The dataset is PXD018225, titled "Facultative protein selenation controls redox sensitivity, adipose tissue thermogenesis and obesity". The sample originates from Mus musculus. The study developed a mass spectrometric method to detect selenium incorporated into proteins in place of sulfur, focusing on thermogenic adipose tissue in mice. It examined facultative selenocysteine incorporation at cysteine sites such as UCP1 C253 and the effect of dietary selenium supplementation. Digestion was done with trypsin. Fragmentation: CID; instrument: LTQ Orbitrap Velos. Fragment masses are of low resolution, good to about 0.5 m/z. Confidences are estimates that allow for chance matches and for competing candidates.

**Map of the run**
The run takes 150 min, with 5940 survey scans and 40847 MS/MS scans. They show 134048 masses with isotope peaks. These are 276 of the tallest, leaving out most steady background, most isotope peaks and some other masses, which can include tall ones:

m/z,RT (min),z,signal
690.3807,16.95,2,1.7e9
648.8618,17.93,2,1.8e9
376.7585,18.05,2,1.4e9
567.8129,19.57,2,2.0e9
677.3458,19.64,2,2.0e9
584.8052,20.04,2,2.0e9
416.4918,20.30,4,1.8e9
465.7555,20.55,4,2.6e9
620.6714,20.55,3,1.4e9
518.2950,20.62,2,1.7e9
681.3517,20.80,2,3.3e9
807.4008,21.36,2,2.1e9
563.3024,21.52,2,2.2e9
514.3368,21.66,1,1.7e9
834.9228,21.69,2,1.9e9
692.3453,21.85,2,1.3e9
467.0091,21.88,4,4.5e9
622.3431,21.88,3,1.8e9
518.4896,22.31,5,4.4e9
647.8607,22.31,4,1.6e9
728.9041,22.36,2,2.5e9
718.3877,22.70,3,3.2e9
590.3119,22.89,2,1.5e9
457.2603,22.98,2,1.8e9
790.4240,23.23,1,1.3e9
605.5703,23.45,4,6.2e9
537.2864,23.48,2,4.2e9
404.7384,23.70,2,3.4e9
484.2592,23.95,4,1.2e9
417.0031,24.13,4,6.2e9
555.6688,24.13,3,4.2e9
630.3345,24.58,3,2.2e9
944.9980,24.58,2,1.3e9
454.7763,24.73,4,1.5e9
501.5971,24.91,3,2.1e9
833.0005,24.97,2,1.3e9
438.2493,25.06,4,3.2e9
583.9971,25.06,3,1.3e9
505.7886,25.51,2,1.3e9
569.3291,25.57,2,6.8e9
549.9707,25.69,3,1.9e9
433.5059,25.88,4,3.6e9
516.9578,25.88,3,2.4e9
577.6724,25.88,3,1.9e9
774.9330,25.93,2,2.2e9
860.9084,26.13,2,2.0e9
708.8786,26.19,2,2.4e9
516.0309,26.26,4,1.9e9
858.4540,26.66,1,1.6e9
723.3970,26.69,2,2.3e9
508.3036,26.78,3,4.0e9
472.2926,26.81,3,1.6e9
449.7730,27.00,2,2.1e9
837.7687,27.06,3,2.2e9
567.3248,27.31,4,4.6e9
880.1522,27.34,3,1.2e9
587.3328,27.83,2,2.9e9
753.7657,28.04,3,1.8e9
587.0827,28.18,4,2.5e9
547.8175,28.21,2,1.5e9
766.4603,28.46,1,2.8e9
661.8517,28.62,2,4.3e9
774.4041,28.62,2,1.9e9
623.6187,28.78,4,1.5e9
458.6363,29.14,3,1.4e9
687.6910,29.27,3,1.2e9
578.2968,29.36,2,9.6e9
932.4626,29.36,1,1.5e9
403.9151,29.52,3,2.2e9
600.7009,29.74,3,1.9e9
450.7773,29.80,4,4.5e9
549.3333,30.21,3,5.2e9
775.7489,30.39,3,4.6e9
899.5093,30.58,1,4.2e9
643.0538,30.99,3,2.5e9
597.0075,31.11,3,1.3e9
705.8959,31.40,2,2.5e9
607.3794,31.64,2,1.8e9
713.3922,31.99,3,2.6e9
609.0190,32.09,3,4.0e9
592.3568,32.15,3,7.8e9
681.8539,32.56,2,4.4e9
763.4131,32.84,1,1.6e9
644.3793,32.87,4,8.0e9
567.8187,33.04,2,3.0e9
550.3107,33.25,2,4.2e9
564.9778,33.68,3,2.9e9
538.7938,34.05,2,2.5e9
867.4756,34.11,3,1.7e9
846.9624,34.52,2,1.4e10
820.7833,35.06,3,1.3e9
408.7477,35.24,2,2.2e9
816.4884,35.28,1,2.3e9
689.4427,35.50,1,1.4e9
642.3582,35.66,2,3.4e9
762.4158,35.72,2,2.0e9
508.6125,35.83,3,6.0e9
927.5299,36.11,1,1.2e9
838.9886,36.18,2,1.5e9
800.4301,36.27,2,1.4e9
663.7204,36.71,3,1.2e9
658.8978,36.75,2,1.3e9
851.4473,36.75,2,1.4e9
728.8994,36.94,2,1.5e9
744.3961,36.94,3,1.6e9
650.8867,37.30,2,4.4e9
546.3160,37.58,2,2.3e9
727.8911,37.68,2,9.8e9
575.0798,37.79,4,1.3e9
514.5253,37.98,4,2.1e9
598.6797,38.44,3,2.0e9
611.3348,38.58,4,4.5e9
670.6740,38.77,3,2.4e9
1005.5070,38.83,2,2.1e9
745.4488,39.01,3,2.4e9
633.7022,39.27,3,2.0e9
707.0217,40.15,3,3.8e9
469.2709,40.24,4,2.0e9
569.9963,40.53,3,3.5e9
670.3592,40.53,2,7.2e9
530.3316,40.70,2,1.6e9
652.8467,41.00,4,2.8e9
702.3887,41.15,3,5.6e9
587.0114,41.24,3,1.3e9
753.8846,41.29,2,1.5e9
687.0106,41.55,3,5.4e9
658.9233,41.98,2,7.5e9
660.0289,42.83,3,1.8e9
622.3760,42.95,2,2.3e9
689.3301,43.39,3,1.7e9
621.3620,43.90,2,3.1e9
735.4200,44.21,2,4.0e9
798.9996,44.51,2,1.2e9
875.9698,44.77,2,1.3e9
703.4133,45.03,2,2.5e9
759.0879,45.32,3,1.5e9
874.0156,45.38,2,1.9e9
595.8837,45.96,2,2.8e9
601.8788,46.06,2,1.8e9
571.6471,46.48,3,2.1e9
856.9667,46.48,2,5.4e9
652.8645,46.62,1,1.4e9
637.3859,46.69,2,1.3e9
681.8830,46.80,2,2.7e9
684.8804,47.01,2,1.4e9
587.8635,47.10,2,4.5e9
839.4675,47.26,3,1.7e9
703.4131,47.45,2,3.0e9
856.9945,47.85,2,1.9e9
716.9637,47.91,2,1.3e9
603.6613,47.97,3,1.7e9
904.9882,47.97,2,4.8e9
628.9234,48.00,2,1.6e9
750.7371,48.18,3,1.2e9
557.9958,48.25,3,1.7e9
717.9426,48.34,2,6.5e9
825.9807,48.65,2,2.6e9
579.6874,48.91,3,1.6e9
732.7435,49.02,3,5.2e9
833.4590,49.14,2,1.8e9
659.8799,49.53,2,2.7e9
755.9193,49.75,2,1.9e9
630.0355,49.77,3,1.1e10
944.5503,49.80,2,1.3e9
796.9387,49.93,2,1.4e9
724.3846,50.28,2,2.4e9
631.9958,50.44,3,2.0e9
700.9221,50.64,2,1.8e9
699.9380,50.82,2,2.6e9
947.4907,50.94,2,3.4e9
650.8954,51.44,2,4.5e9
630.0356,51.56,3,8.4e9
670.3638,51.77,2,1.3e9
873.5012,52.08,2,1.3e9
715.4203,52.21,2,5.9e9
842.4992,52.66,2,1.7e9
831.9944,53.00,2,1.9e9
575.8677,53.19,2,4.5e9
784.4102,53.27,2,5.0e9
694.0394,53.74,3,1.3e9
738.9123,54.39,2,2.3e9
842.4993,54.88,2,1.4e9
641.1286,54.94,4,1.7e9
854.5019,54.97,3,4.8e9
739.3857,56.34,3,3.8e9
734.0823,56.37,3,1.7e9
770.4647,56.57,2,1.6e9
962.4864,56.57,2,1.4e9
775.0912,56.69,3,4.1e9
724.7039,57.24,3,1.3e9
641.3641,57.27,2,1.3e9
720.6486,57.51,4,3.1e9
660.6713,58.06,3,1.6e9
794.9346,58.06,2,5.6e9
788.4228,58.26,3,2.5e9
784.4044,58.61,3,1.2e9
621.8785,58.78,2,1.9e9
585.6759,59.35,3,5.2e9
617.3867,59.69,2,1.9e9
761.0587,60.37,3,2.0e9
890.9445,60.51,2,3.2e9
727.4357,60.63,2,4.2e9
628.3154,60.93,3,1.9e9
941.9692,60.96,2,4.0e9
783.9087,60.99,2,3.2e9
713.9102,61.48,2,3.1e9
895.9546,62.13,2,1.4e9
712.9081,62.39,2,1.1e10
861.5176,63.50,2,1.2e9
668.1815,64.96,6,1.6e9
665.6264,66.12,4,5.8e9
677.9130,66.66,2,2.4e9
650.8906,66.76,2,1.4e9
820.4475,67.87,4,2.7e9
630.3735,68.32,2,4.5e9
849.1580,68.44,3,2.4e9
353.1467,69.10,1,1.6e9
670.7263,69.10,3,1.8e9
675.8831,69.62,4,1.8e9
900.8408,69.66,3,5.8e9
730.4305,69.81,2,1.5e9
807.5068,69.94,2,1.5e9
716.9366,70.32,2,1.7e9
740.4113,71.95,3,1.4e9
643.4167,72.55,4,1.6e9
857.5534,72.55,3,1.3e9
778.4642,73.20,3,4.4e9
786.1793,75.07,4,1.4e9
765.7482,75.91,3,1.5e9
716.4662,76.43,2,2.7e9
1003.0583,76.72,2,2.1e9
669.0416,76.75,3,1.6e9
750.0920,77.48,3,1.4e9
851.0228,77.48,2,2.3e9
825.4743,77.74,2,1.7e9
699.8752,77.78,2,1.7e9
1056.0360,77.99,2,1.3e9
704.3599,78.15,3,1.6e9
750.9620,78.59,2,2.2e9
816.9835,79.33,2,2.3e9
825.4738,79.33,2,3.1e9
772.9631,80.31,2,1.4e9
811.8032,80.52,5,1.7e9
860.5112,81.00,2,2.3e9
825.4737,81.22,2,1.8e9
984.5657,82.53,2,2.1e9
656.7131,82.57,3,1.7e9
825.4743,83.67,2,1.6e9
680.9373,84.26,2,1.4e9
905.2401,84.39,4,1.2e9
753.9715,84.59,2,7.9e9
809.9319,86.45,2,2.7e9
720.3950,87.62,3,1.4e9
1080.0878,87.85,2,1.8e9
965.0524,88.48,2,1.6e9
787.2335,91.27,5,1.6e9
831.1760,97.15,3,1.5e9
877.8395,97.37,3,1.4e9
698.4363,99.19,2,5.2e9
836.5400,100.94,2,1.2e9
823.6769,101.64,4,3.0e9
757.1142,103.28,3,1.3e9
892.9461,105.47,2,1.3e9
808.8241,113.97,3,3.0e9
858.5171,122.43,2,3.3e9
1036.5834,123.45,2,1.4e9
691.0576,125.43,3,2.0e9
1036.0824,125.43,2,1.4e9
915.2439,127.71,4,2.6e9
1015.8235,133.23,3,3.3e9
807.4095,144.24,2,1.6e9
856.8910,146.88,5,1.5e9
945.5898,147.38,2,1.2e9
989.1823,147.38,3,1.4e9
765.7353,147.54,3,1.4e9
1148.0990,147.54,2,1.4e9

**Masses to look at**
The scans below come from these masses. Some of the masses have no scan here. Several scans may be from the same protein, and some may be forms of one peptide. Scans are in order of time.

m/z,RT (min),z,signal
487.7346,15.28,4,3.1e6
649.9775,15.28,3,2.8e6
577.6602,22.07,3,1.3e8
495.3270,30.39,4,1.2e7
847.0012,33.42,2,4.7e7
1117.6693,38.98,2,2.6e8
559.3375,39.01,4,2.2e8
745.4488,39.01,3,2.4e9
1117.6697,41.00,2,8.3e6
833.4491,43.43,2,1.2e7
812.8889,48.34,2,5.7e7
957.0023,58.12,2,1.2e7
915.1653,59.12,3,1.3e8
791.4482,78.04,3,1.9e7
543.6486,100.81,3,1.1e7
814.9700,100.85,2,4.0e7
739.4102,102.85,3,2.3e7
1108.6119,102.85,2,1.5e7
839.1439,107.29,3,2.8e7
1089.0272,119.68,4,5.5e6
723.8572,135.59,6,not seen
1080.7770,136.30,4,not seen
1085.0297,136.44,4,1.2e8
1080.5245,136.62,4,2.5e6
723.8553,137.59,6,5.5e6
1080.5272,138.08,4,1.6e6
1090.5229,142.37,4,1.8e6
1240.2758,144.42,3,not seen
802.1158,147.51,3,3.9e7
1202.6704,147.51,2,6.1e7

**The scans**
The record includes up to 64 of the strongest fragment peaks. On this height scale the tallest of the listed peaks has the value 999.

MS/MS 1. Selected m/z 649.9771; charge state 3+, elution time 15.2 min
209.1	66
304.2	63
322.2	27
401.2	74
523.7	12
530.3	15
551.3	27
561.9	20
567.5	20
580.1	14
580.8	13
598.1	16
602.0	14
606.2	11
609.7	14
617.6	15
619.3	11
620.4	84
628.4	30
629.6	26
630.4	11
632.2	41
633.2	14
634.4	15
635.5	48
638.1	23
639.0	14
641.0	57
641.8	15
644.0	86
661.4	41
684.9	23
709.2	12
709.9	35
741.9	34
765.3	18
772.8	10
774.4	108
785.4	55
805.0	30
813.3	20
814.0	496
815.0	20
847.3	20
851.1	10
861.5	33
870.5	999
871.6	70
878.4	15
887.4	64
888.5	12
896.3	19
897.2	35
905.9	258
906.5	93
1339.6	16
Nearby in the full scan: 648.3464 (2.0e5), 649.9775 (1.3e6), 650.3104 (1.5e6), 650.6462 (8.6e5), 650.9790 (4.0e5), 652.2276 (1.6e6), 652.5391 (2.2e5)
Peptide: [TMT6plex]-HAIGSNEYGEMEPER - confident
Fragment matches:
m/z 304.2: y2
m/z 401.2: y3
m/z 635.5: b10-H2O++
m/z 644.0: p-H2O+++
m/z 661.4: y5
m/z 709.9: b11++
m/z 774.4: b12++
m/z 814.0: b13-H2O++
m/z 847.3: y7
m/z 887.4: b14++

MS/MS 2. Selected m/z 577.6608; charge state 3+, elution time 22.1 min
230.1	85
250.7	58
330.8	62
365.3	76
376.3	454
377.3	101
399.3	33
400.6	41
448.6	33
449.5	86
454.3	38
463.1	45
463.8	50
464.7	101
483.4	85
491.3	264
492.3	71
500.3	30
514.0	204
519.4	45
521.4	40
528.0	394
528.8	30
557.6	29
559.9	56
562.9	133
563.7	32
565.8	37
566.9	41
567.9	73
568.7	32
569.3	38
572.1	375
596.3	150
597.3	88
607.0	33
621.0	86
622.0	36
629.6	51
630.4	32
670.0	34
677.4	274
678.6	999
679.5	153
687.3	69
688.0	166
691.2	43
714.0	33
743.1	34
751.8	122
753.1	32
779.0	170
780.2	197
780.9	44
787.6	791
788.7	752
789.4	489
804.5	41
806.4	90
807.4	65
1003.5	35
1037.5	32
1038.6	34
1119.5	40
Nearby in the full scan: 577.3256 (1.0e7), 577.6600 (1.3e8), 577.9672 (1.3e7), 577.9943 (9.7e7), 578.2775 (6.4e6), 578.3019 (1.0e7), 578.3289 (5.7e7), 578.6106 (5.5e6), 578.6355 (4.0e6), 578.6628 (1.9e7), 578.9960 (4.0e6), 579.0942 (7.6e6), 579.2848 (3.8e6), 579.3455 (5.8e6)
Peptide: [TMT6plex]-NRLPSQEWDK[TMT6plex] - confident
Fragment matches:
m/z 250.7: b2++
m/z 376.3: y1
m/z 377.3: y1 M+1
m/z 399.3: b5++
m/z 483.4: b2-NH3
m/z 491.3: y2
m/z 492.3: y2 M+1
m/z 500.3: b2
m/z 528.0: b7++
m/z 559.9: y7++
m/z 596.3: b3-NH3
m/z 621.0: b8++
m/z 677.4: y3
m/z 678.6: b9++
m/z 806.4: y4

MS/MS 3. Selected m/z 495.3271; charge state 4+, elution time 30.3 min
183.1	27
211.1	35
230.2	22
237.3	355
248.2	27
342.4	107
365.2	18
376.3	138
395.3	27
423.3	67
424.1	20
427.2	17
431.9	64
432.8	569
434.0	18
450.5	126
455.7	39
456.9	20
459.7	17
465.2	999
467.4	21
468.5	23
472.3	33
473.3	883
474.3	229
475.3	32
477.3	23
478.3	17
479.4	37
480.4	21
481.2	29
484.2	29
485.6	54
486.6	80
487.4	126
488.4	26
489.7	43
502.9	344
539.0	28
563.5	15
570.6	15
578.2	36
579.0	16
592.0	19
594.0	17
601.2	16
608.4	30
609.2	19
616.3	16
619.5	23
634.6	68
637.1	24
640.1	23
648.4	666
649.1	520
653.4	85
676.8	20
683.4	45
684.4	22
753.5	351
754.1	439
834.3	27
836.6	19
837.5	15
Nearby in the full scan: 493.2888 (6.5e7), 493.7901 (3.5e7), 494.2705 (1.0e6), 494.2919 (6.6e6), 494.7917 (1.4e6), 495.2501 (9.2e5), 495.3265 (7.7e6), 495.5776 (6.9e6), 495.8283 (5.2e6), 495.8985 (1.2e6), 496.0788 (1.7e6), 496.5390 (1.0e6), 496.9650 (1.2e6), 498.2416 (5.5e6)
Peptide: [TMT6plex]-RK[TMT6plex]VPGEGLPLPK[TMT6plex] - likely
Fragment matches:
m/z 237.3: y2++
m/z 342.4: y4++
m/z 376.3: y1
m/z 432.8: b8+++
m/z 465.2: b9+++
m/z 473.3: y2
m/z 474.3: y2 M+1
m/z 502.9: b10+++
m/z 648.4: b8++
m/z 683.4: y4
m/z 684.4: y4 M+1
m/z 753.5: b10++

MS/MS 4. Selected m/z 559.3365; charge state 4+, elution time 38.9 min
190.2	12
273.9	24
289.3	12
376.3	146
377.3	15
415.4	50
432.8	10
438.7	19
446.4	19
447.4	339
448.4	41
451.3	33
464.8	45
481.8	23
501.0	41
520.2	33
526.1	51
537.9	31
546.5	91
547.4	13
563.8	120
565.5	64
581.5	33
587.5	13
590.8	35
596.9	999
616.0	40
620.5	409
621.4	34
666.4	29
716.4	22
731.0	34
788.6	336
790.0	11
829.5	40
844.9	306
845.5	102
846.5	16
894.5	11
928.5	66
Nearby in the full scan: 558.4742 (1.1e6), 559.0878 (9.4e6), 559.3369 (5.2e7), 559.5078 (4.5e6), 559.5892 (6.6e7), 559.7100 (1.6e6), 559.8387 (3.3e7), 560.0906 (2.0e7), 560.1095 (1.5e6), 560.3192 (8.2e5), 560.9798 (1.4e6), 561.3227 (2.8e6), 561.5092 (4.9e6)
Peptide: [TMT6plex]-SAGVK[TMT6plex]VETTEDLVAK[TMT6plex] - confident
Fragment matches:
m/z 273.9: y3++
m/z 376.3: y1
m/z 377.3: y1 M+1
m/z 447.4: y2
m/z 448.4: y2 M+1
m/z 451.3: b5++
m/z 501.0: b6++
m/z 546.5: y3
m/z 547.4: y3 M+1
m/z 565.5: b7++
m/z 616.0: b8++
m/z 666.4: b9++
m/z 731.0: b10++
m/z 788.6: b11++
m/z 844.9: b12++

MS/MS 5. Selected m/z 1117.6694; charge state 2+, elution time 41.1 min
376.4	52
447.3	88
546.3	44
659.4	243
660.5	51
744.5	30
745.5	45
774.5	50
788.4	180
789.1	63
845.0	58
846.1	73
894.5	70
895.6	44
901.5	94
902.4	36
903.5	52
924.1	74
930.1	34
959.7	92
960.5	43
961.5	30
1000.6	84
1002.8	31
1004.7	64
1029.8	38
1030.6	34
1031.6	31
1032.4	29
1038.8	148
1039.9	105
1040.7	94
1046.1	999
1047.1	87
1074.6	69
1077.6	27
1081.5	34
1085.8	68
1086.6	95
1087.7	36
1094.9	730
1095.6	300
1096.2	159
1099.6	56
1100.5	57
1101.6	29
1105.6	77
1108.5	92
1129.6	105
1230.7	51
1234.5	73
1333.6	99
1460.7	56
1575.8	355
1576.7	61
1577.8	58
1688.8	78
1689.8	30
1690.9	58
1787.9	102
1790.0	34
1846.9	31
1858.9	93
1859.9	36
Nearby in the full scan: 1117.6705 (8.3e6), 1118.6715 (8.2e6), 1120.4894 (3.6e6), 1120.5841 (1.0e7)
The same neutral mass as scan 4, in a different charge state, but 2 min later. The peaks in common include scan 4's b11++, y1, y2 and y3.
Peptide: [TMT6plex]-SAGVK[TMT6plex]VETTEDLVAK[TMT6plex] - confident
Fragment matches:
m/z 376.4: y1
m/z 447.3: y2
m/z 546.3: y3
m/z 659.4: y4
m/z 660.5: y4 M+1
m/z 774.5: y5
m/z 788.4: b11++
m/z 846.1: y11++
m/z 901.5: b5
m/z 902.4: b5 M+1
m/z 903.5: y6
m/z 924.1: y13++
m/z 959.7: y14++
m/z 1000.6: b6
m/z 1004.7: y7
m/z 1105.6: y8
m/z 1108.5: p-H2O++
m/z 1129.6: b7
m/z 1230.7: b8
m/z 1234.5: y9
m/z 1333.6: y10
m/z 1460.7: b10
m/z 1575.8: b11
m/z 1576.7: b11 M+1
m/z 1688.8: b12
m/z 1689.8: b12 M+1
m/z 1690.9: y11
m/z 1787.9: b13
m/z 1790.0: y12
m/z 1846.9: y13
m/z 1858.9: b14
m/z 1859.9: b14 M+1

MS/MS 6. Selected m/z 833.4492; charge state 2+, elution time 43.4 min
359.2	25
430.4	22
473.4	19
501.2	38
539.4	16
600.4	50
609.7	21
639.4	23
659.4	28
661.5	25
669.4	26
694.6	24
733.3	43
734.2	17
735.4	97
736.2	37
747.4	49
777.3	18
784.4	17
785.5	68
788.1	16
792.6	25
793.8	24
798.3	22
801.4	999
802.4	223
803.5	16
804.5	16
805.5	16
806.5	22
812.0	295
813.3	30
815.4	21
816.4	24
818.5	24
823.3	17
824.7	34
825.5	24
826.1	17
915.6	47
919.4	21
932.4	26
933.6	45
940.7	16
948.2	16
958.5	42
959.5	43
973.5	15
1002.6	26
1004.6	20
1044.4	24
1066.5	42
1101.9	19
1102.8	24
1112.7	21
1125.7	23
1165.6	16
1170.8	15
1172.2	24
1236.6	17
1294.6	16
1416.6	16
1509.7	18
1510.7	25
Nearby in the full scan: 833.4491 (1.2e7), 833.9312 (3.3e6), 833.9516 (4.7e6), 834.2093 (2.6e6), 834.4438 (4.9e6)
Peptide: [TMT6plex]-EAAVFSVPVM[Oxidation]TNR - probable
Fragment matches:
m/z 359.2: b1
m/z 430.4: b2
m/z 501.2: b3
m/z 600.4: b4
m/z 733.3: y6
m/z 734.2: y6 M+1
m/z 747.4: b5
m/z 806.5: a6
m/z 815.4: y7-NH3
m/z 816.4: b6-H2O
m/z 915.6: b7-H2O
m/z 919.4: y8
m/z 933.6: b7
m/z 1002.6: a8
m/z 1066.5: y9

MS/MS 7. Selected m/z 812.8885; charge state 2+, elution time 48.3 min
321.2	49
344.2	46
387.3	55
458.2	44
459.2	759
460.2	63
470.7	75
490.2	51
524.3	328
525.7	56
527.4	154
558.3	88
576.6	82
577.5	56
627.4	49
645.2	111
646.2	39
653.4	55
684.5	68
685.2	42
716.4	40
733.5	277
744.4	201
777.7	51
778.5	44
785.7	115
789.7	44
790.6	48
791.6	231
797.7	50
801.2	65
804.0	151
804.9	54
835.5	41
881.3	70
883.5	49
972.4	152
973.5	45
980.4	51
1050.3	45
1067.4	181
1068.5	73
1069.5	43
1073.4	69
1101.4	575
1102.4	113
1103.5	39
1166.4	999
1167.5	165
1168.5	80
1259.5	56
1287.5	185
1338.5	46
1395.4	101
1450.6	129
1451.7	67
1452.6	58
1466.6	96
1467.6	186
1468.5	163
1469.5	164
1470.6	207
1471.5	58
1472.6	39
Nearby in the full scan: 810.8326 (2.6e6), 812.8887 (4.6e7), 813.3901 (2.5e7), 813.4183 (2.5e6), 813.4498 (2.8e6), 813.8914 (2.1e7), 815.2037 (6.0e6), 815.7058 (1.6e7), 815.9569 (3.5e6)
Peptide: [TMT6plex]-GGDVSVC[Nethylmaleimide]EWYR - confident
Fragment matches:
m/z 321.2: y2-NH3
m/z 344.2: b2
m/z 459.2: b3
m/z 460.2: b3 M+1
m/z 524.3: y3
m/z 558.3: b4
m/z 627.4: b5-H2O
m/z 645.2: b5
m/z 646.2: b5 M+1
m/z 653.4: y4
m/z 716.4: a6
m/z 744.4: b6
m/z 804.0: p-H2O++
m/z 881.3: y5
m/z 972.4: b7
m/z 973.5: b7 M+1
m/z 980.4: y6
m/z 1050.3: y7-NH3
m/z 1067.4: y7
m/z 1068.5: y7 M+1
m/z 1073.4: a8
m/z 1101.4: b8
m/z 1102.4: b8 M+1
m/z 1166.4: y8
m/z 1167.5: y8 M+1
m/z 1287.5: b9
m/z 1338.5: y10
m/z 1450.6: b10
m/z 1451.7: b10 M+1

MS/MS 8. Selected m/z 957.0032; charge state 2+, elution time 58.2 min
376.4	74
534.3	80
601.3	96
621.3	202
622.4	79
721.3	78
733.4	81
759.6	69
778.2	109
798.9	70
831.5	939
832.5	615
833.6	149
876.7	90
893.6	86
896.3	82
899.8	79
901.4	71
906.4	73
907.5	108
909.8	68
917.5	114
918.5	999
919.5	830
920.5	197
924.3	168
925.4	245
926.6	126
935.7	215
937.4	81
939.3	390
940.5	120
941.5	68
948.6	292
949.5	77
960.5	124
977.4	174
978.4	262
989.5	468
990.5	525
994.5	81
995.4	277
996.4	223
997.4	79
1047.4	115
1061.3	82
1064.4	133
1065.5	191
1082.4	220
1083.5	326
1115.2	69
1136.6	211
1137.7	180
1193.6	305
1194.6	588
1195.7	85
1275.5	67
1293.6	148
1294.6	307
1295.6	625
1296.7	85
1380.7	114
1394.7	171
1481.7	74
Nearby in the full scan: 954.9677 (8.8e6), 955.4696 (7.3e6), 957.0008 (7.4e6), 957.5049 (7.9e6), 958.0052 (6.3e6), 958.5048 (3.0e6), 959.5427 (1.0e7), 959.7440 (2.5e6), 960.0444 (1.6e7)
Peptide: TTDMAVTGFASPLSTGK[TMT6plex] - confident
Fragment matches:
m/z 376.4: y1
m/z 534.3: y3
m/z 601.3: b6-H2O
m/z 621.3: y4
m/z 622.4: y4 M+1
m/z 733.4: y13++
m/z 798.9: y14++
m/z 831.5: y6
m/z 832.5: y6 M+1
m/z 901.4: y7-NH3
m/z 906.4: b9-H2O
m/z 918.5: y7
m/z 924.3: b9
m/z 977.4: b10-H2O
m/z 989.5: y8
m/z 995.4: b10
m/z 996.4: b10 M+1
m/z 1064.4: b11-H2O
m/z 1082.4: b11
m/z 1136.6: y9
m/z 1137.7: y9 M+1
m/z 1193.6: y10
m/z 1294.6: y11

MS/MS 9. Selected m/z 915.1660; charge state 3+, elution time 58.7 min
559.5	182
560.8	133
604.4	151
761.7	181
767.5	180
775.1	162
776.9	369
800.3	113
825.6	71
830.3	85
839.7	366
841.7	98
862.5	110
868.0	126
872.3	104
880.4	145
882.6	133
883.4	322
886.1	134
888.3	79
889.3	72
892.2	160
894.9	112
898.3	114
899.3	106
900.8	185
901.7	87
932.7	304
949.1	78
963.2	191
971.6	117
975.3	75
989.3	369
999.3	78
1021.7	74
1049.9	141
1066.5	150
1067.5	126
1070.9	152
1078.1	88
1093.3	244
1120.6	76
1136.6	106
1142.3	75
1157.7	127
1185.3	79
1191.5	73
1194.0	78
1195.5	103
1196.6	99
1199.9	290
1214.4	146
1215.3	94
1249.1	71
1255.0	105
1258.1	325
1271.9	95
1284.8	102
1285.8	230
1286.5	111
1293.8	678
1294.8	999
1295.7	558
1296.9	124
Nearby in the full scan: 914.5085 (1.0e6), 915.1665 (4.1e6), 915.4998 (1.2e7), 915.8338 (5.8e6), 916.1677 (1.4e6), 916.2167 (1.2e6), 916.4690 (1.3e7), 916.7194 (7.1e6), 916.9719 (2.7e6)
Peptide: [TMT6plex]-SLESTTLTEK[TMT6plex]EGEIYC[Nethylmaleimide]K[TMT6plex] - confident
Fragment matches:
m/z 559.5: b3
m/z 604.4: y2
m/z 767.5: y3
m/z 775.1: b10++
m/z 776.9: y8++
m/z 839.7: b11++
m/z 841.7: y9++
m/z 862.5: y4-H2O
m/z 868.0: b12++
m/z 880.4: y4
m/z 892.2: y10++
m/z 932.7: b13++
m/z 989.3: b14++
m/z 999.3: y12++
m/z 1049.9: y13++
m/z 1066.5: y6
m/z 1067.5: y6 M+1
m/z 1070.9: b15++
m/z 1093.3: y14++
m/z 1157.7: y15++
m/z 1191.5: b9
m/z 1195.5: y7
m/z 1214.4: y16++

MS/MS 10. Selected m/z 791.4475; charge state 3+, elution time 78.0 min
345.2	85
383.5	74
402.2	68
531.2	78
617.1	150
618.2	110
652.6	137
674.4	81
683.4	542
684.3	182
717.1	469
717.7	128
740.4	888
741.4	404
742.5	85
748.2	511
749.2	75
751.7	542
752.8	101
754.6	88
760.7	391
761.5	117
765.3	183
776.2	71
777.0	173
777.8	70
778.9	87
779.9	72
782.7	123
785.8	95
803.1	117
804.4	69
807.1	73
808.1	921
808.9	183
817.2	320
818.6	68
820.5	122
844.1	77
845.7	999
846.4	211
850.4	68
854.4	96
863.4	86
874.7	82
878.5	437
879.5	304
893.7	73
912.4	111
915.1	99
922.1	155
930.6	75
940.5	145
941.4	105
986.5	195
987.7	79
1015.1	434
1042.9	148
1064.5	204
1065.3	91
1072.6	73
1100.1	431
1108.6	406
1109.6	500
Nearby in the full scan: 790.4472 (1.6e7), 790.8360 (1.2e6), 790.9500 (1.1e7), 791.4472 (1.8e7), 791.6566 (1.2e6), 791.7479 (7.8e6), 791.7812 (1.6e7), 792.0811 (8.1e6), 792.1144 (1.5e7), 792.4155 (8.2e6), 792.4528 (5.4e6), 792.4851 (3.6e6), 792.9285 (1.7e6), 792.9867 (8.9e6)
Peptide: [TMT6plex]-GIHVEIPGAQ[Deamidated]AESLGPLQVAR - probable
Fragment matches:
m/z 345.2: y3
m/z 383.5: b5++
m/z 617.1: b10++
m/z 652.6: b11++
m/z 683.4: y6
m/z 684.3: y6 M+1
m/z 717.1: b12++
m/z 740.4: y7
m/z 741.4: y7 M+1
m/z 748.2: y15++
m/z 760.7: b13++
m/z 765.3: b5
m/z 785.8: p-H2O+++
m/z 804.4: y16++
m/z 808.1: b14-H2O++
m/z 817.2: b14++
m/z 845.7: b15++
m/z 878.5: b6
m/z 879.5: b6 M+1
m/z 940.5: y9
m/z 941.4: y9 M+1
m/z 1064.5: b19++

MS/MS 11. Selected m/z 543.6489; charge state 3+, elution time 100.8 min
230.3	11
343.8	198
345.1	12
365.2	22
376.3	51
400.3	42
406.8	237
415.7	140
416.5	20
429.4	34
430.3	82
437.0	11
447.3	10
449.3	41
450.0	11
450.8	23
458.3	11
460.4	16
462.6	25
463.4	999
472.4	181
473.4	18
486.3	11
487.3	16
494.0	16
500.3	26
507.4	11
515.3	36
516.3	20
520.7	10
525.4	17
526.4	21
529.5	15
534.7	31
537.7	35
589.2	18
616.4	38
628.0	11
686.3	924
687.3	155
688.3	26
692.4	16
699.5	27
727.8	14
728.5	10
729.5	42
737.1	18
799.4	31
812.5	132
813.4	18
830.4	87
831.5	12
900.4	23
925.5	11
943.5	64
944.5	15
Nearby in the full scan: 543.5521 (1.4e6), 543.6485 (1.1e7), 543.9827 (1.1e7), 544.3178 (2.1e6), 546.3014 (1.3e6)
Peptide: [TMT6plex]-LAAMLTLPEDVAR - confident
Fragment matches:
m/z 343.8: y6++
m/z 400.3: y7++
m/z 406.8: b6-H2O++
m/z 415.7: b6++
m/z 450.8: y8++
m/z 463.4: b7-H2O++
m/z 472.4: b7++
m/z 537.7: p-H2O+++
m/z 616.4: b4
m/z 686.3: y6
m/z 687.3: y6 M+1
m/z 729.5: b5
m/z 799.4: y7
m/z 812.5: b6-H2O
m/z 813.4: b6-H2O M+1
m/z 830.4: b6
m/z 831.5: b6 M+1
m/z 900.4: y8
m/z 943.5: b7
m/z 944.5: b7 M+1

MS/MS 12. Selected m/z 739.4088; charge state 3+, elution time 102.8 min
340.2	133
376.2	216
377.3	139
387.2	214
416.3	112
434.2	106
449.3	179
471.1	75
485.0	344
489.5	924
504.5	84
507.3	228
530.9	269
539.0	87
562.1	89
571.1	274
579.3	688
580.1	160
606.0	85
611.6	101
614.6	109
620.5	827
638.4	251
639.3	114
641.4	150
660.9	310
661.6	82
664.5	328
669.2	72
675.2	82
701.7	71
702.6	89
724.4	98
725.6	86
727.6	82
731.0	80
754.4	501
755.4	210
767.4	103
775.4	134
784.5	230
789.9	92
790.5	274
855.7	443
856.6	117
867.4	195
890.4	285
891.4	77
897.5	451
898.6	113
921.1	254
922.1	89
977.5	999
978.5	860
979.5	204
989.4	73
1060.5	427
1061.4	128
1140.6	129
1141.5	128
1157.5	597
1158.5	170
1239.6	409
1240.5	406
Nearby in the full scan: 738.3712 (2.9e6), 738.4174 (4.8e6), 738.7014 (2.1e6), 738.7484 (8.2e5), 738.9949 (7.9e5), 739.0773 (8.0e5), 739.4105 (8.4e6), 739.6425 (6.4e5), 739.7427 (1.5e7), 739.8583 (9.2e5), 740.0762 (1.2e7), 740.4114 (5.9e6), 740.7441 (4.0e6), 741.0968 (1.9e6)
Peptide: [TMT6plex]-GEPGAILTGDVPLEMMK[TMT6plex] - confident
Fragment matches:
m/z 376.2: y1
m/z 416.3: b2
m/z 485.0: b8++
m/z 489.5: y6++
m/z 504.5: b9-H2O++
m/z 507.3: y2
m/z 539.0: y7++
m/z 571.1: b10++
m/z 620.5: b11++
m/z 638.4: y3
m/z 639.3: y3 M+1
m/z 641.4: b5
m/z 669.2: b12++
m/z 675.2: y10++
m/z 754.4: b6
m/z 755.4: b6 M+1
m/z 767.4: y4
m/z 789.9: b14++
m/z 855.7: b15++
m/z 867.4: b7
m/z 921.1: b16++
m/z 977.5: y6
m/z 1140.6: b10
m/z 1239.6: b11

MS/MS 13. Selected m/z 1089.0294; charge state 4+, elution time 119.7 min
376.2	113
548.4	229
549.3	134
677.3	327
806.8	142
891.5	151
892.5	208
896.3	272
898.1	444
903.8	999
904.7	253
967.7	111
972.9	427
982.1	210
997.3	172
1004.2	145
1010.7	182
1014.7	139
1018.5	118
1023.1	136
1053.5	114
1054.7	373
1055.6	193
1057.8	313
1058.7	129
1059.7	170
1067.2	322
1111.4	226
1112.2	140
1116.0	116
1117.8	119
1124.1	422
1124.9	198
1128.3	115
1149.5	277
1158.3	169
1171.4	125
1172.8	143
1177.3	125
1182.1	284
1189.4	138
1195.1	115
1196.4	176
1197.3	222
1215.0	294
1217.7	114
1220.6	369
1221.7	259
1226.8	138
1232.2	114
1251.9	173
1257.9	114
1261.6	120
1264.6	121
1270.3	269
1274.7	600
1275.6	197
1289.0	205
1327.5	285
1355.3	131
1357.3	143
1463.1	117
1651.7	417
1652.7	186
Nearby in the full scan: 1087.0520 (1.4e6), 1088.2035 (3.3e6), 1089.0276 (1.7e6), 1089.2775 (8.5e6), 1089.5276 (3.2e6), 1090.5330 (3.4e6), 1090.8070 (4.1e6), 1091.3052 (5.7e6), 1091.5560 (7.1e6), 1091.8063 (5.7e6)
Peptide: [TMT6plex]-QAIDDDC[Nethylmaleimide]NQTGQM[Oxidation]TAGLLDWPQGTFASQVTLEGDK[TMT6plex] - probable
Fragment matches:
m/z 376.2: y1
m/z 548.4: y3
m/z 677.3: y4
m/z 891.5: y6
m/z 997.3: y16++
m/z 1054.7: y17++
m/z 1057.8: b17-H2O++
m/z 1067.2: b17++
m/z 1111.4: y18++
m/z 1196.4: y20++

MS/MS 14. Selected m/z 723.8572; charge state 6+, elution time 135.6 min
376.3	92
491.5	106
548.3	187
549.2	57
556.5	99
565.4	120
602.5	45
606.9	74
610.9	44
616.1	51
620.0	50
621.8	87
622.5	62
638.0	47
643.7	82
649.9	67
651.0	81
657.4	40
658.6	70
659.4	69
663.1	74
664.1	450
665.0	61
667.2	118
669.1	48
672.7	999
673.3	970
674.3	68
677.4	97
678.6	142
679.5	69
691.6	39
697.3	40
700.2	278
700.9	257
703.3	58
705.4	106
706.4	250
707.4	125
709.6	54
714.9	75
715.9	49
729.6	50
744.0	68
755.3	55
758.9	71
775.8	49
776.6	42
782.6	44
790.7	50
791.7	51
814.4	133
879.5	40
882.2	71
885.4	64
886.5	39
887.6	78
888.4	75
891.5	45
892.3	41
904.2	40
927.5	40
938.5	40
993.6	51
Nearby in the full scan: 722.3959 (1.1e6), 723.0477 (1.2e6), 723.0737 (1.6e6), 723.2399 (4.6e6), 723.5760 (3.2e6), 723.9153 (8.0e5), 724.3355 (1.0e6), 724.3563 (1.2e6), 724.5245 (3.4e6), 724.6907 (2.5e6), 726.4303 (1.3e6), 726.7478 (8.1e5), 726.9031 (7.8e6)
Peptide: [TMT6plex]-QAIDDDC[Nethylmaleimide]NQTGQMTAGLLDWPQGTFASQVTLEGDK[TMT6plex] via the M+1 peak - probable
Fragment matches:
m/z 376.3: y1
m/z 491.5: y2
m/z 548.3: y3
m/z 549.2: y3 M+1
m/z 657.4: b4
m/z 677.4: y4
m/z 887.6: b6
m/z 891.5: y6

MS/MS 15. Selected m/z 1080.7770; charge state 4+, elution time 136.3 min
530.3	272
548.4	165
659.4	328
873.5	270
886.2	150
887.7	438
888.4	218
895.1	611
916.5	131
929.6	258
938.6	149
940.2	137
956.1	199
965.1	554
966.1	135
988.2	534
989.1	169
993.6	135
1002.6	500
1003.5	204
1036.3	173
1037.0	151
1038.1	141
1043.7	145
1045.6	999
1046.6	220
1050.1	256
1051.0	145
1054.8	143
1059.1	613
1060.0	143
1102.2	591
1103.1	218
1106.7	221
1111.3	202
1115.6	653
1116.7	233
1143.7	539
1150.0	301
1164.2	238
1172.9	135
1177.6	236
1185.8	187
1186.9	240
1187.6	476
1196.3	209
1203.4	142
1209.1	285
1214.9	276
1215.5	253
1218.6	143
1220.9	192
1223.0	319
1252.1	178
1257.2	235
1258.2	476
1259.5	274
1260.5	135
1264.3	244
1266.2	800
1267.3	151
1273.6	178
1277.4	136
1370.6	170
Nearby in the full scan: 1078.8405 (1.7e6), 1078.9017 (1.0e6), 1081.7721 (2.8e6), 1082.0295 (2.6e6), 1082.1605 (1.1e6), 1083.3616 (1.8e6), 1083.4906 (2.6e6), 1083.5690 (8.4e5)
Peptide: unidentified

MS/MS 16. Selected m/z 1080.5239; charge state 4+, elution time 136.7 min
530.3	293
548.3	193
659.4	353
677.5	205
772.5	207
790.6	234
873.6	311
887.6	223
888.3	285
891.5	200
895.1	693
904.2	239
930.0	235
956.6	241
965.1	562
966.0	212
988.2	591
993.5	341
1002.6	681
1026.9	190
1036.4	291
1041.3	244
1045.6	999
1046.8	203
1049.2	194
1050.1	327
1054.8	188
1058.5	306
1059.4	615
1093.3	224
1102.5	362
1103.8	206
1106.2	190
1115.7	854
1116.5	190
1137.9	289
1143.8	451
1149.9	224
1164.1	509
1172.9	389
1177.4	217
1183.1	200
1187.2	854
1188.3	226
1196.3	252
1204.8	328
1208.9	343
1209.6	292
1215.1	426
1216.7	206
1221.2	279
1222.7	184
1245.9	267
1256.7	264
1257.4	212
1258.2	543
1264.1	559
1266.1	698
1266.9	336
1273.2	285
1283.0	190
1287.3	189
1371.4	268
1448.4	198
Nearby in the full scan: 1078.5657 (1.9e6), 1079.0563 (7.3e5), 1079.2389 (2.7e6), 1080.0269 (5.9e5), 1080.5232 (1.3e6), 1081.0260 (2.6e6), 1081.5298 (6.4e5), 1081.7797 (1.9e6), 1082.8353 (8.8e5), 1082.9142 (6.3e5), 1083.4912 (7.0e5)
Peptide: not identified

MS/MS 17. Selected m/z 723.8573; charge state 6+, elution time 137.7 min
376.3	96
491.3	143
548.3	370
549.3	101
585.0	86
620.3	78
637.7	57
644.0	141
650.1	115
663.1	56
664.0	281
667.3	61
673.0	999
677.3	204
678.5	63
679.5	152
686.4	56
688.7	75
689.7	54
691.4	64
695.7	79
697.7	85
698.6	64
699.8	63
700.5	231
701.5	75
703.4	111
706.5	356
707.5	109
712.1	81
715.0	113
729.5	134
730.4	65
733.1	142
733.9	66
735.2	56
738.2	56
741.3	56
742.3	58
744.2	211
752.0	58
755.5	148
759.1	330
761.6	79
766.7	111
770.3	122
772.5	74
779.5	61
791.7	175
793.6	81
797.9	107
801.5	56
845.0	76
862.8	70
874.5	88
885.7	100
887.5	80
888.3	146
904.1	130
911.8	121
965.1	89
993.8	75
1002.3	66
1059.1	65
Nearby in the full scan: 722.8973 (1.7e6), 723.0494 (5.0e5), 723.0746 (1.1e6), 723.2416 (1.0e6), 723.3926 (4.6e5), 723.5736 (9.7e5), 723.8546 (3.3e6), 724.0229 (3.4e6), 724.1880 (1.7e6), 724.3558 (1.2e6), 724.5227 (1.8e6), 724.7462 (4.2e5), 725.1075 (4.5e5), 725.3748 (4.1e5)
Peptide: [TMT6plex]-QAIDDDC[Nethylmaleimide]NQTGQMTAGLLDWPQGTFASQVTLEGDK[TMT6plex] via the M+1 peak - probable
Fragment matches:
m/z 376.3: y1
m/z 491.3: y2
m/z 548.3: y3
m/z 549.3: y3 M+1
m/z 677.3: y4
m/z 678.5: y4 M+1
m/z 755.5: b5-NH3
m/z 791.7: y13++
m/z 874.5: y6-NH3
m/z 887.5: b6
m/z 904.1: y15++
m/z 1059.1: b17++

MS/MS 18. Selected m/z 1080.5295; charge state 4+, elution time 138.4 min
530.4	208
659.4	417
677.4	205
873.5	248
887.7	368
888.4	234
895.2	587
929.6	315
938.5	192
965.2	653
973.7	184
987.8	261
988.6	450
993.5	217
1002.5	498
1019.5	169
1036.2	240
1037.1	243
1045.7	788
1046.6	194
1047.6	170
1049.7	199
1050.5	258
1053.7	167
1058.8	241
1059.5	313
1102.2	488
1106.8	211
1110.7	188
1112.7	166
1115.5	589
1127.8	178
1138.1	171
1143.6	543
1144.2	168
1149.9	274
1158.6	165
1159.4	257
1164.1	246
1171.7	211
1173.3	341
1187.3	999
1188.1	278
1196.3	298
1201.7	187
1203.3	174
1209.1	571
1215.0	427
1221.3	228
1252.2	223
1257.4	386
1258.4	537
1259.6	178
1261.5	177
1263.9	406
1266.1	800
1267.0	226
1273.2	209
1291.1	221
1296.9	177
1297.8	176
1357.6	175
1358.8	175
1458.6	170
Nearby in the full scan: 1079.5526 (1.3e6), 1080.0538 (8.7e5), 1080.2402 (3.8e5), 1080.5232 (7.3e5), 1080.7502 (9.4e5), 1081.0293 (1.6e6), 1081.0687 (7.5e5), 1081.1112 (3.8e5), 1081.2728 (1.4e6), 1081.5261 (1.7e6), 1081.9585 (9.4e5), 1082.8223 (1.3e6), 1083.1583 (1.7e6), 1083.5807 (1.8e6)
Peptide: unassigned

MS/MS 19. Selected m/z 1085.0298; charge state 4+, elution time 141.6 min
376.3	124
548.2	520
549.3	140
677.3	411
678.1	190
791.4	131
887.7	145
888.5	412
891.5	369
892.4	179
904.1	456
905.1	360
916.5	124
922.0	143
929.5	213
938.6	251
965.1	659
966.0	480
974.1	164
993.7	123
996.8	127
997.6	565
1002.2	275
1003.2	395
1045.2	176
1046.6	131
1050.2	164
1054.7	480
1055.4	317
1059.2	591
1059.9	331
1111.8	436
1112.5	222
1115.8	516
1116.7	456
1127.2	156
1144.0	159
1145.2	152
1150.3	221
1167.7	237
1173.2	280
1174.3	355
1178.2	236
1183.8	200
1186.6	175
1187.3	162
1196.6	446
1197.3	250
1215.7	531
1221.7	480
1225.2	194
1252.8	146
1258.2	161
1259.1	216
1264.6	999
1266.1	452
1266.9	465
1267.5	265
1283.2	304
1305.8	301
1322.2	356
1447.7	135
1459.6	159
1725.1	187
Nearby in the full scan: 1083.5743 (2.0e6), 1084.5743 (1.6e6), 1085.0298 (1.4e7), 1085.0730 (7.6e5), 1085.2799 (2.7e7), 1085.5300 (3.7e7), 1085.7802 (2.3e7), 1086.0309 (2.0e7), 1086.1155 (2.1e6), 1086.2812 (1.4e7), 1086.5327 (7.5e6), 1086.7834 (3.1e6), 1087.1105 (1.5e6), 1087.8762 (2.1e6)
Relative to scan 13, this peptide measures about 16.00 Da lighter. Recurring here: scan 13's y1, y3, y4, y6, y17++ and y20++. Shifted by that mass, divided by the ion's charge: that scan's b17++ to 1059.2.
Peptide: [TMT6plex]-QAIDDDC[Nethylmaleimide]NQTGQMTAGLLDWPQGTFASQVTLEGDK[TMT6plex] - probable
Fragment matches:
m/z 376.3: y1
m/z 548.2: y3
m/z 549.3: y3 M+1
m/z 677.3: y4
m/z 678.1: y4 M+1
m/z 791.4: y13++
m/z 891.5: y6
m/z 892.4: y6 M+1
m/z 904.1: y15++
m/z 974.1: b15++
m/z 1050.2: b17-H2O++
m/z 1054.7: y17++
m/z 1059.2: b17++
m/z 1115.8: b18++
m/z 1167.7: y19++
m/z 1173.2: b19++
m/z 1196.6: y20++
m/z 1266.1: b20++
m/z 1305.8: b21-H2O++

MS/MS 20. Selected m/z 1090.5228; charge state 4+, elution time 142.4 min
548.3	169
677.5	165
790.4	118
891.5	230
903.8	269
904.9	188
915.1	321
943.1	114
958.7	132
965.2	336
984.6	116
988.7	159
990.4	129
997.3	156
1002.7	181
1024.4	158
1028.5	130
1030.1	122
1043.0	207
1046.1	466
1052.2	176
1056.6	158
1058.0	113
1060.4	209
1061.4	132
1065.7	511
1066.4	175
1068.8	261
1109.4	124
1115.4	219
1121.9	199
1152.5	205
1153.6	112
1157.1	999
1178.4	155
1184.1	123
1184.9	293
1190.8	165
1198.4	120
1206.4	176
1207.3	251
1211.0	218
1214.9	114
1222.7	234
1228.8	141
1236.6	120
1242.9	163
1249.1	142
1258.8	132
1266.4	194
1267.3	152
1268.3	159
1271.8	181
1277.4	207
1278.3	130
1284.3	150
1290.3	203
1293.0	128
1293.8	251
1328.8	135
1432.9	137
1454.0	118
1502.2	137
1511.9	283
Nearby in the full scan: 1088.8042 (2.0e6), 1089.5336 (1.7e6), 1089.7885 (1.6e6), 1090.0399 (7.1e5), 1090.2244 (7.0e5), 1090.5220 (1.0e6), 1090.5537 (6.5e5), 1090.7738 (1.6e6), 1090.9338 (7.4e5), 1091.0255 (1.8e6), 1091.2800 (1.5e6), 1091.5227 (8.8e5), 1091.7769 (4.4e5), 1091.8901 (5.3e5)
Peptide: [TMT6plex]-QAIDDDC[Nethylmaleimide]NQTGQMTAGLLDWPQGTFASQVTLEGDK[TMT6plex], carrying a sodium ion in place of a proton (+21.982 Da) at an undetermined site - possible
Fragment matches:
m/z 548.3: y3
m/z 677.5: y4
m/z 790.4: y5
m/z 891.5: y6
m/z 990.4: y7
m/z 1065.7: y17++
m/z 1115.4: b7
m/z 1121.9: y18++
m/z 1184.1: b19++
m/z 1207.3: y20++
m/z 1242.9: y21++
m/z 1268.3: b20-H2O++
m/z 1277.4: b20++
m/z 1293.0: y22++
m/z 1502.2: y26++

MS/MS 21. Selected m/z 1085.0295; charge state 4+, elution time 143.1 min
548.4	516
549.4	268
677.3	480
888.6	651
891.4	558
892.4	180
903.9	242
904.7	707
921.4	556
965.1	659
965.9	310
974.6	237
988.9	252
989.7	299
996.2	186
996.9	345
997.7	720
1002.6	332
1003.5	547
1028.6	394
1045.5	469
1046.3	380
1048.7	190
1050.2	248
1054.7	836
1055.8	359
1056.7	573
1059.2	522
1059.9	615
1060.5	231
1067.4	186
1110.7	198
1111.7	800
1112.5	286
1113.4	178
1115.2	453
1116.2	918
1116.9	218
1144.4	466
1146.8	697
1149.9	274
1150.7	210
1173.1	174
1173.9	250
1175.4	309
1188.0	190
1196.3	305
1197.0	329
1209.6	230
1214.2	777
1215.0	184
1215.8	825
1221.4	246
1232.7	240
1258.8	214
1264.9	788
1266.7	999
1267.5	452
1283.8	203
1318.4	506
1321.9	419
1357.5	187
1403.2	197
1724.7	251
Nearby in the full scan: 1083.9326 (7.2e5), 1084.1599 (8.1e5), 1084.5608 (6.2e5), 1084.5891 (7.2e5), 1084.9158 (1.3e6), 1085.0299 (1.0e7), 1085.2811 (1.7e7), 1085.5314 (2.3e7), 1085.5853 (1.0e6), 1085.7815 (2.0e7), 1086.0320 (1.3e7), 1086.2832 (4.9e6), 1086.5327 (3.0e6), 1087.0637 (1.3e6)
The same precursor as scan 19, but 2 min later. Recurring here: that scan's b17++, b19++, y3, y4, y6, y15++, y17++ and y20++.
Peptide: [TMT6plex]-QAIDDDC[Nethylmaleimide]NQTGQMTAGLLDWPQGTFASQVTLEGDK[TMT6plex] - probable
Fragment matches:
m/z 548.4: y3
m/z 677.3: y4
m/z 891.4: y6
m/z 892.4: y6 M+1
m/z 903.9: y15++
m/z 1054.7: y17++
m/z 1059.2: b17++
m/z 1173.1: b19++
m/z 1196.3: y20++
m/z 1258.8: y10-H2O
m/z 1357.5: b9

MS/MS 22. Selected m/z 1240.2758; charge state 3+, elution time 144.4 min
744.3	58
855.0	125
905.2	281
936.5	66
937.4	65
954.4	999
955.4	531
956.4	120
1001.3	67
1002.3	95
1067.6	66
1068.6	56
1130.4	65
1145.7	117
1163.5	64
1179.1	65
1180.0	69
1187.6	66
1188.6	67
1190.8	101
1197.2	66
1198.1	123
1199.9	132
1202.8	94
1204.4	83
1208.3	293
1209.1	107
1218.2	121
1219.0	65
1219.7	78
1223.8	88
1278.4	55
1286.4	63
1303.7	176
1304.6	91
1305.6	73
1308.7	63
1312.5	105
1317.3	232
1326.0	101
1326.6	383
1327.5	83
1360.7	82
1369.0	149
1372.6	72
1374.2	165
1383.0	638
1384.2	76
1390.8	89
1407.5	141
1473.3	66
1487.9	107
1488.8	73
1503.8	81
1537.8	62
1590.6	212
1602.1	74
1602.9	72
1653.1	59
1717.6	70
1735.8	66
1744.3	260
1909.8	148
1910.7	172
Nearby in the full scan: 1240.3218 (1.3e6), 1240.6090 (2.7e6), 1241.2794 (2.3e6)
Peptide: [TMT6plex]-GQVLFNNWDSIFSGDGGQFNTHIPIYSFDGR via the M+1 peak - possible / [TMT6plex]-GQVLFNNWDSIFSGDGGQFN[Deamidated]THIPIYSFDGR - unlikely / [TMT6plex]-GQVLFNNWDSIFSGDGGQ[Deamidated]FNTHIPIYSFDGR - unlikely
Fragment matches for the leading candidate:
m/z 744.3: y6
m/z 905.2: y16++
m/z 936.5: y8-H2O
m/z 954.4: y8
m/z 955.4: y8 M+1
m/z 1002.3: b7
m/z 1067.6: y9
m/z 1068.6: y9 M+1
m/z 1187.6: y10-NH3
m/z 1188.6: b8
m/z 1198.1: b20-H2O++
m/z 1204.4: y10
m/z 1208.3: y22++
m/z 1303.7: b9
m/z 1304.6: b9 M+1
m/z 1317.3: b22-H2O++
m/z 1326.6: b22++
m/z 1372.6: b10-H2O
m/z 1383.0: b23++
m/z 1390.8: b10
m/z 1487.9: b25++
m/z 1503.8: b11
m/z 1744.3: b29++
m/z 1909.8: b15
m/z 1910.7: b15 M+1

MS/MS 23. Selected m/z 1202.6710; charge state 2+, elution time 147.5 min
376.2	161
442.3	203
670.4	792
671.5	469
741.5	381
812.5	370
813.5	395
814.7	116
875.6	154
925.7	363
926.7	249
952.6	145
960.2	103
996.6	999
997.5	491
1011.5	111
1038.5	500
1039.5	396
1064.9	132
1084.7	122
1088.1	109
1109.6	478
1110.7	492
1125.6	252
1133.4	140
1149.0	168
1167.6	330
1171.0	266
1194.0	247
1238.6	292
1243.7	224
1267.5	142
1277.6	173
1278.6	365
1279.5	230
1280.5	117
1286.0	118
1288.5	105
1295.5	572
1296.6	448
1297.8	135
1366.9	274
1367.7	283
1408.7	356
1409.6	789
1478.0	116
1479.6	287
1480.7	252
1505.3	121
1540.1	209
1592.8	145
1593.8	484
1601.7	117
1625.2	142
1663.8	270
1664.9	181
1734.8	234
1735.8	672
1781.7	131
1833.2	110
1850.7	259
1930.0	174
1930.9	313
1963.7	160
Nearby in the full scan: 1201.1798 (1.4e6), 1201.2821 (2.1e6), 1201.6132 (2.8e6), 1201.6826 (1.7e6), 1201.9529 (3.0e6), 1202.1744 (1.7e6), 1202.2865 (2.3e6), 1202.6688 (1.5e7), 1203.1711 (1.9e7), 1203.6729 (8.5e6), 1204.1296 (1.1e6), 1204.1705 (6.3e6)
Peptide: [TMT6plex]-LVLDAALALQEYGC[Nethylmaleimide]DVK[TMT6plex] - confident
Fragment matches:
m/z 376.2: y1
m/z 442.3: b2
m/z 670.4: b4
m/z 741.5: b5
m/z 812.5: b6
m/z 875.6: y5
m/z 925.7: b7 or y14++
m/z 996.6: b8
m/z 997.5: b8 M+1
m/z 1038.5: y6
m/z 1039.5: y6 M+1
m/z 1109.6: b9
m/z 1167.6: y7
m/z 1277.6: y8-H2O
m/z 1278.6: y8-NH3
m/z 1279.5: y8-NH3 M+1
m/z 1295.5: y8
m/z 1296.6: y8 M+1
m/z 1366.9: b11
m/z 1408.7: y9
m/z 1479.6: y10
m/z 1480.7: y10 M+1
m/z 1592.8: y11
m/z 1663.8: y12
m/z 1664.9: y12 M+1
m/z 1734.8: y13
m/z 1930.0: b15

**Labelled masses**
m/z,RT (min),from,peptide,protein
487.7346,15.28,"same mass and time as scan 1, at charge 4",[TMT6plex]-HAIGSNEYGEMEPER,Pdp2
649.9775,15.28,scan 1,[TMT6plex]-HAIGSNEYGEMEPER,Pdp2
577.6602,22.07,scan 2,[TMT6plex]-NRLPSQEWDK[TMT6plex],Alg2
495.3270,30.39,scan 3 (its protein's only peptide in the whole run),[TMT6plex]-RK[TMT6plex]VPGEGLPLPK[TMT6plex] (uncertain),"Dnajb1, if the peptide is right (rests on one peptide)"
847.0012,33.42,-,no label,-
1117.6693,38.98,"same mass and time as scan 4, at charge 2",[TMT6plex]-SAGVK[TMT6plex]VETTEDLVAK[TMT6plex],Etfb
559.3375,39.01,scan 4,[TMT6plex]-SAGVK[TMT6plex]VETTEDLVAK[TMT6plex],Etfb
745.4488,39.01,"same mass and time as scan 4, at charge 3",[TMT6plex]-SAGVK[TMT6plex]VETTEDLVAK[TMT6plex],Etfb
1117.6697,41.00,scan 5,[TMT6plex]-SAGVK[TMT6plex]VETTEDLVAK[TMT6plex],Etfb
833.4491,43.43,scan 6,[TMT6plex]-EAAVFSVPVM[Oxidation]TNR,Col15a1
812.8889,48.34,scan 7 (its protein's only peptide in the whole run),[TMT6plex]-GGDVSVC[Nethylmaleimide]EWYR,Cox6b1 (rests on one peptide)
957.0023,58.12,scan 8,TTDMAVTGFASPLSTGK[TMT6plex],Col15a1
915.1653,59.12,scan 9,[TMT6plex]-SLESTTLTEK[TMT6plex]EGEIYC[Nethylmaleimide]K[TMT6plex],Csrp2
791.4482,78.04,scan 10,[TMT6plex]-GIHVEIPGAQ[Deamidated]AESLGPLQVAR,Etfb
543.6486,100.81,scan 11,[TMT6plex]-LAAMLTLPEDVAR,Pdp2
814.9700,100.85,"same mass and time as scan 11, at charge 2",[TMT6plex]-LAAMLTLPEDVAR,Pdp2
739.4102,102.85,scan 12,[TMT6plex]-GEPGAILTGDVPLEMMK[TMT6plex],Col15a1
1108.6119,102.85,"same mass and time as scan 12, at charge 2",[TMT6plex]-GEPGAILTGDVPLEMMK[TMT6plex],Col15a1
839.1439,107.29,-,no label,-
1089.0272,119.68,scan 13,[TMT6plex]-QAIDDDC[Nethylmaleimide]NQTGQM[Oxidation]TAGLLDWPQGTFASQVTLEGDK[TMT6plex],Etfb
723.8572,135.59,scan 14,[TMT6plex]-QAIDDDC[Nethylmaleimide]NQTGQMTAGLLDWPQGTFASQVTLEGDK[TMT6plex] via the M+1 peak,Etfb
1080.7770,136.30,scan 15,no label,-
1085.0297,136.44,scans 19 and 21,[TMT6plex]-QAIDDDC[Nethylmaleimide]NQTGQMTAGLLDWPQGTFASQVTLEGDK[TMT6plex],Etfb
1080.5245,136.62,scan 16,no label,-
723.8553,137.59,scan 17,[TMT6plex]-QAIDDDC[Nethylmaleimide]NQTGQMTAGLLDWPQGTFASQVTLEGDK[TMT6plex] via the M+1 peak,Etfb
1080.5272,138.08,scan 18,no label,-
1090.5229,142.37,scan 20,"[TMT6plex]-QAIDDDC[Nethylmaleimide]NQTGQMTAGLLDWPQGTFASQVTLEGDK[TMT6plex], carrying a sodium ion in place of a proton (+21.982 Da) at an undetermined site (only a guess)","Etfb, if the peptide is right"
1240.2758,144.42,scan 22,[TMT6plex]-GQVLFNNWDSIFSGDGGQFNTHIPIYSFDGR via the M+1 peak (uncertain),Col15a1
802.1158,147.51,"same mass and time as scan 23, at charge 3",[TMT6plex]-LVLDAALALQEYGC[Nethylmaleimide]DVK[TMT6plex],Alg2
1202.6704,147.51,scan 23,[TMT6plex]-LVLDAALALQEYGC[Nethylmaleimide]DVK[TMT6plex],Alg2

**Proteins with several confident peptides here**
- Scans 1 and 11: 2 peptides of [Pyruvate dehydrogenase [acetyl-transferring]]-phosphatase 2, mitochondrial (Pdp2, Q504M2). These scans cover residues 480-507 of its 532 residues.
- Scans 2 and 23: 2 peptides of Alpha-1,3/1,6-mannosyltransferase ALG2 (Alg2, Q9DBE8). These scans cover residues 32-48 and 252-261 of its 415 residues.
- Scans 4, 5, 10, 13, 14, 17, 19 and 21: 3 peptides of Electron transfer flavoprotein subunit beta (Etfb, Q9DCW4). These scans cover residues 86-106, 125-159 and 234-248 of its 255 residues. Scan 20 may belong here too.
- Scans 6, 8, 12 and 22: 4 peptides of Collagen alpha-1(XV) chain (Col15a1, O35206). These scans cover residues 148-160, 847-863, 1259-1289 and 1323-1339 of its 1367 residues.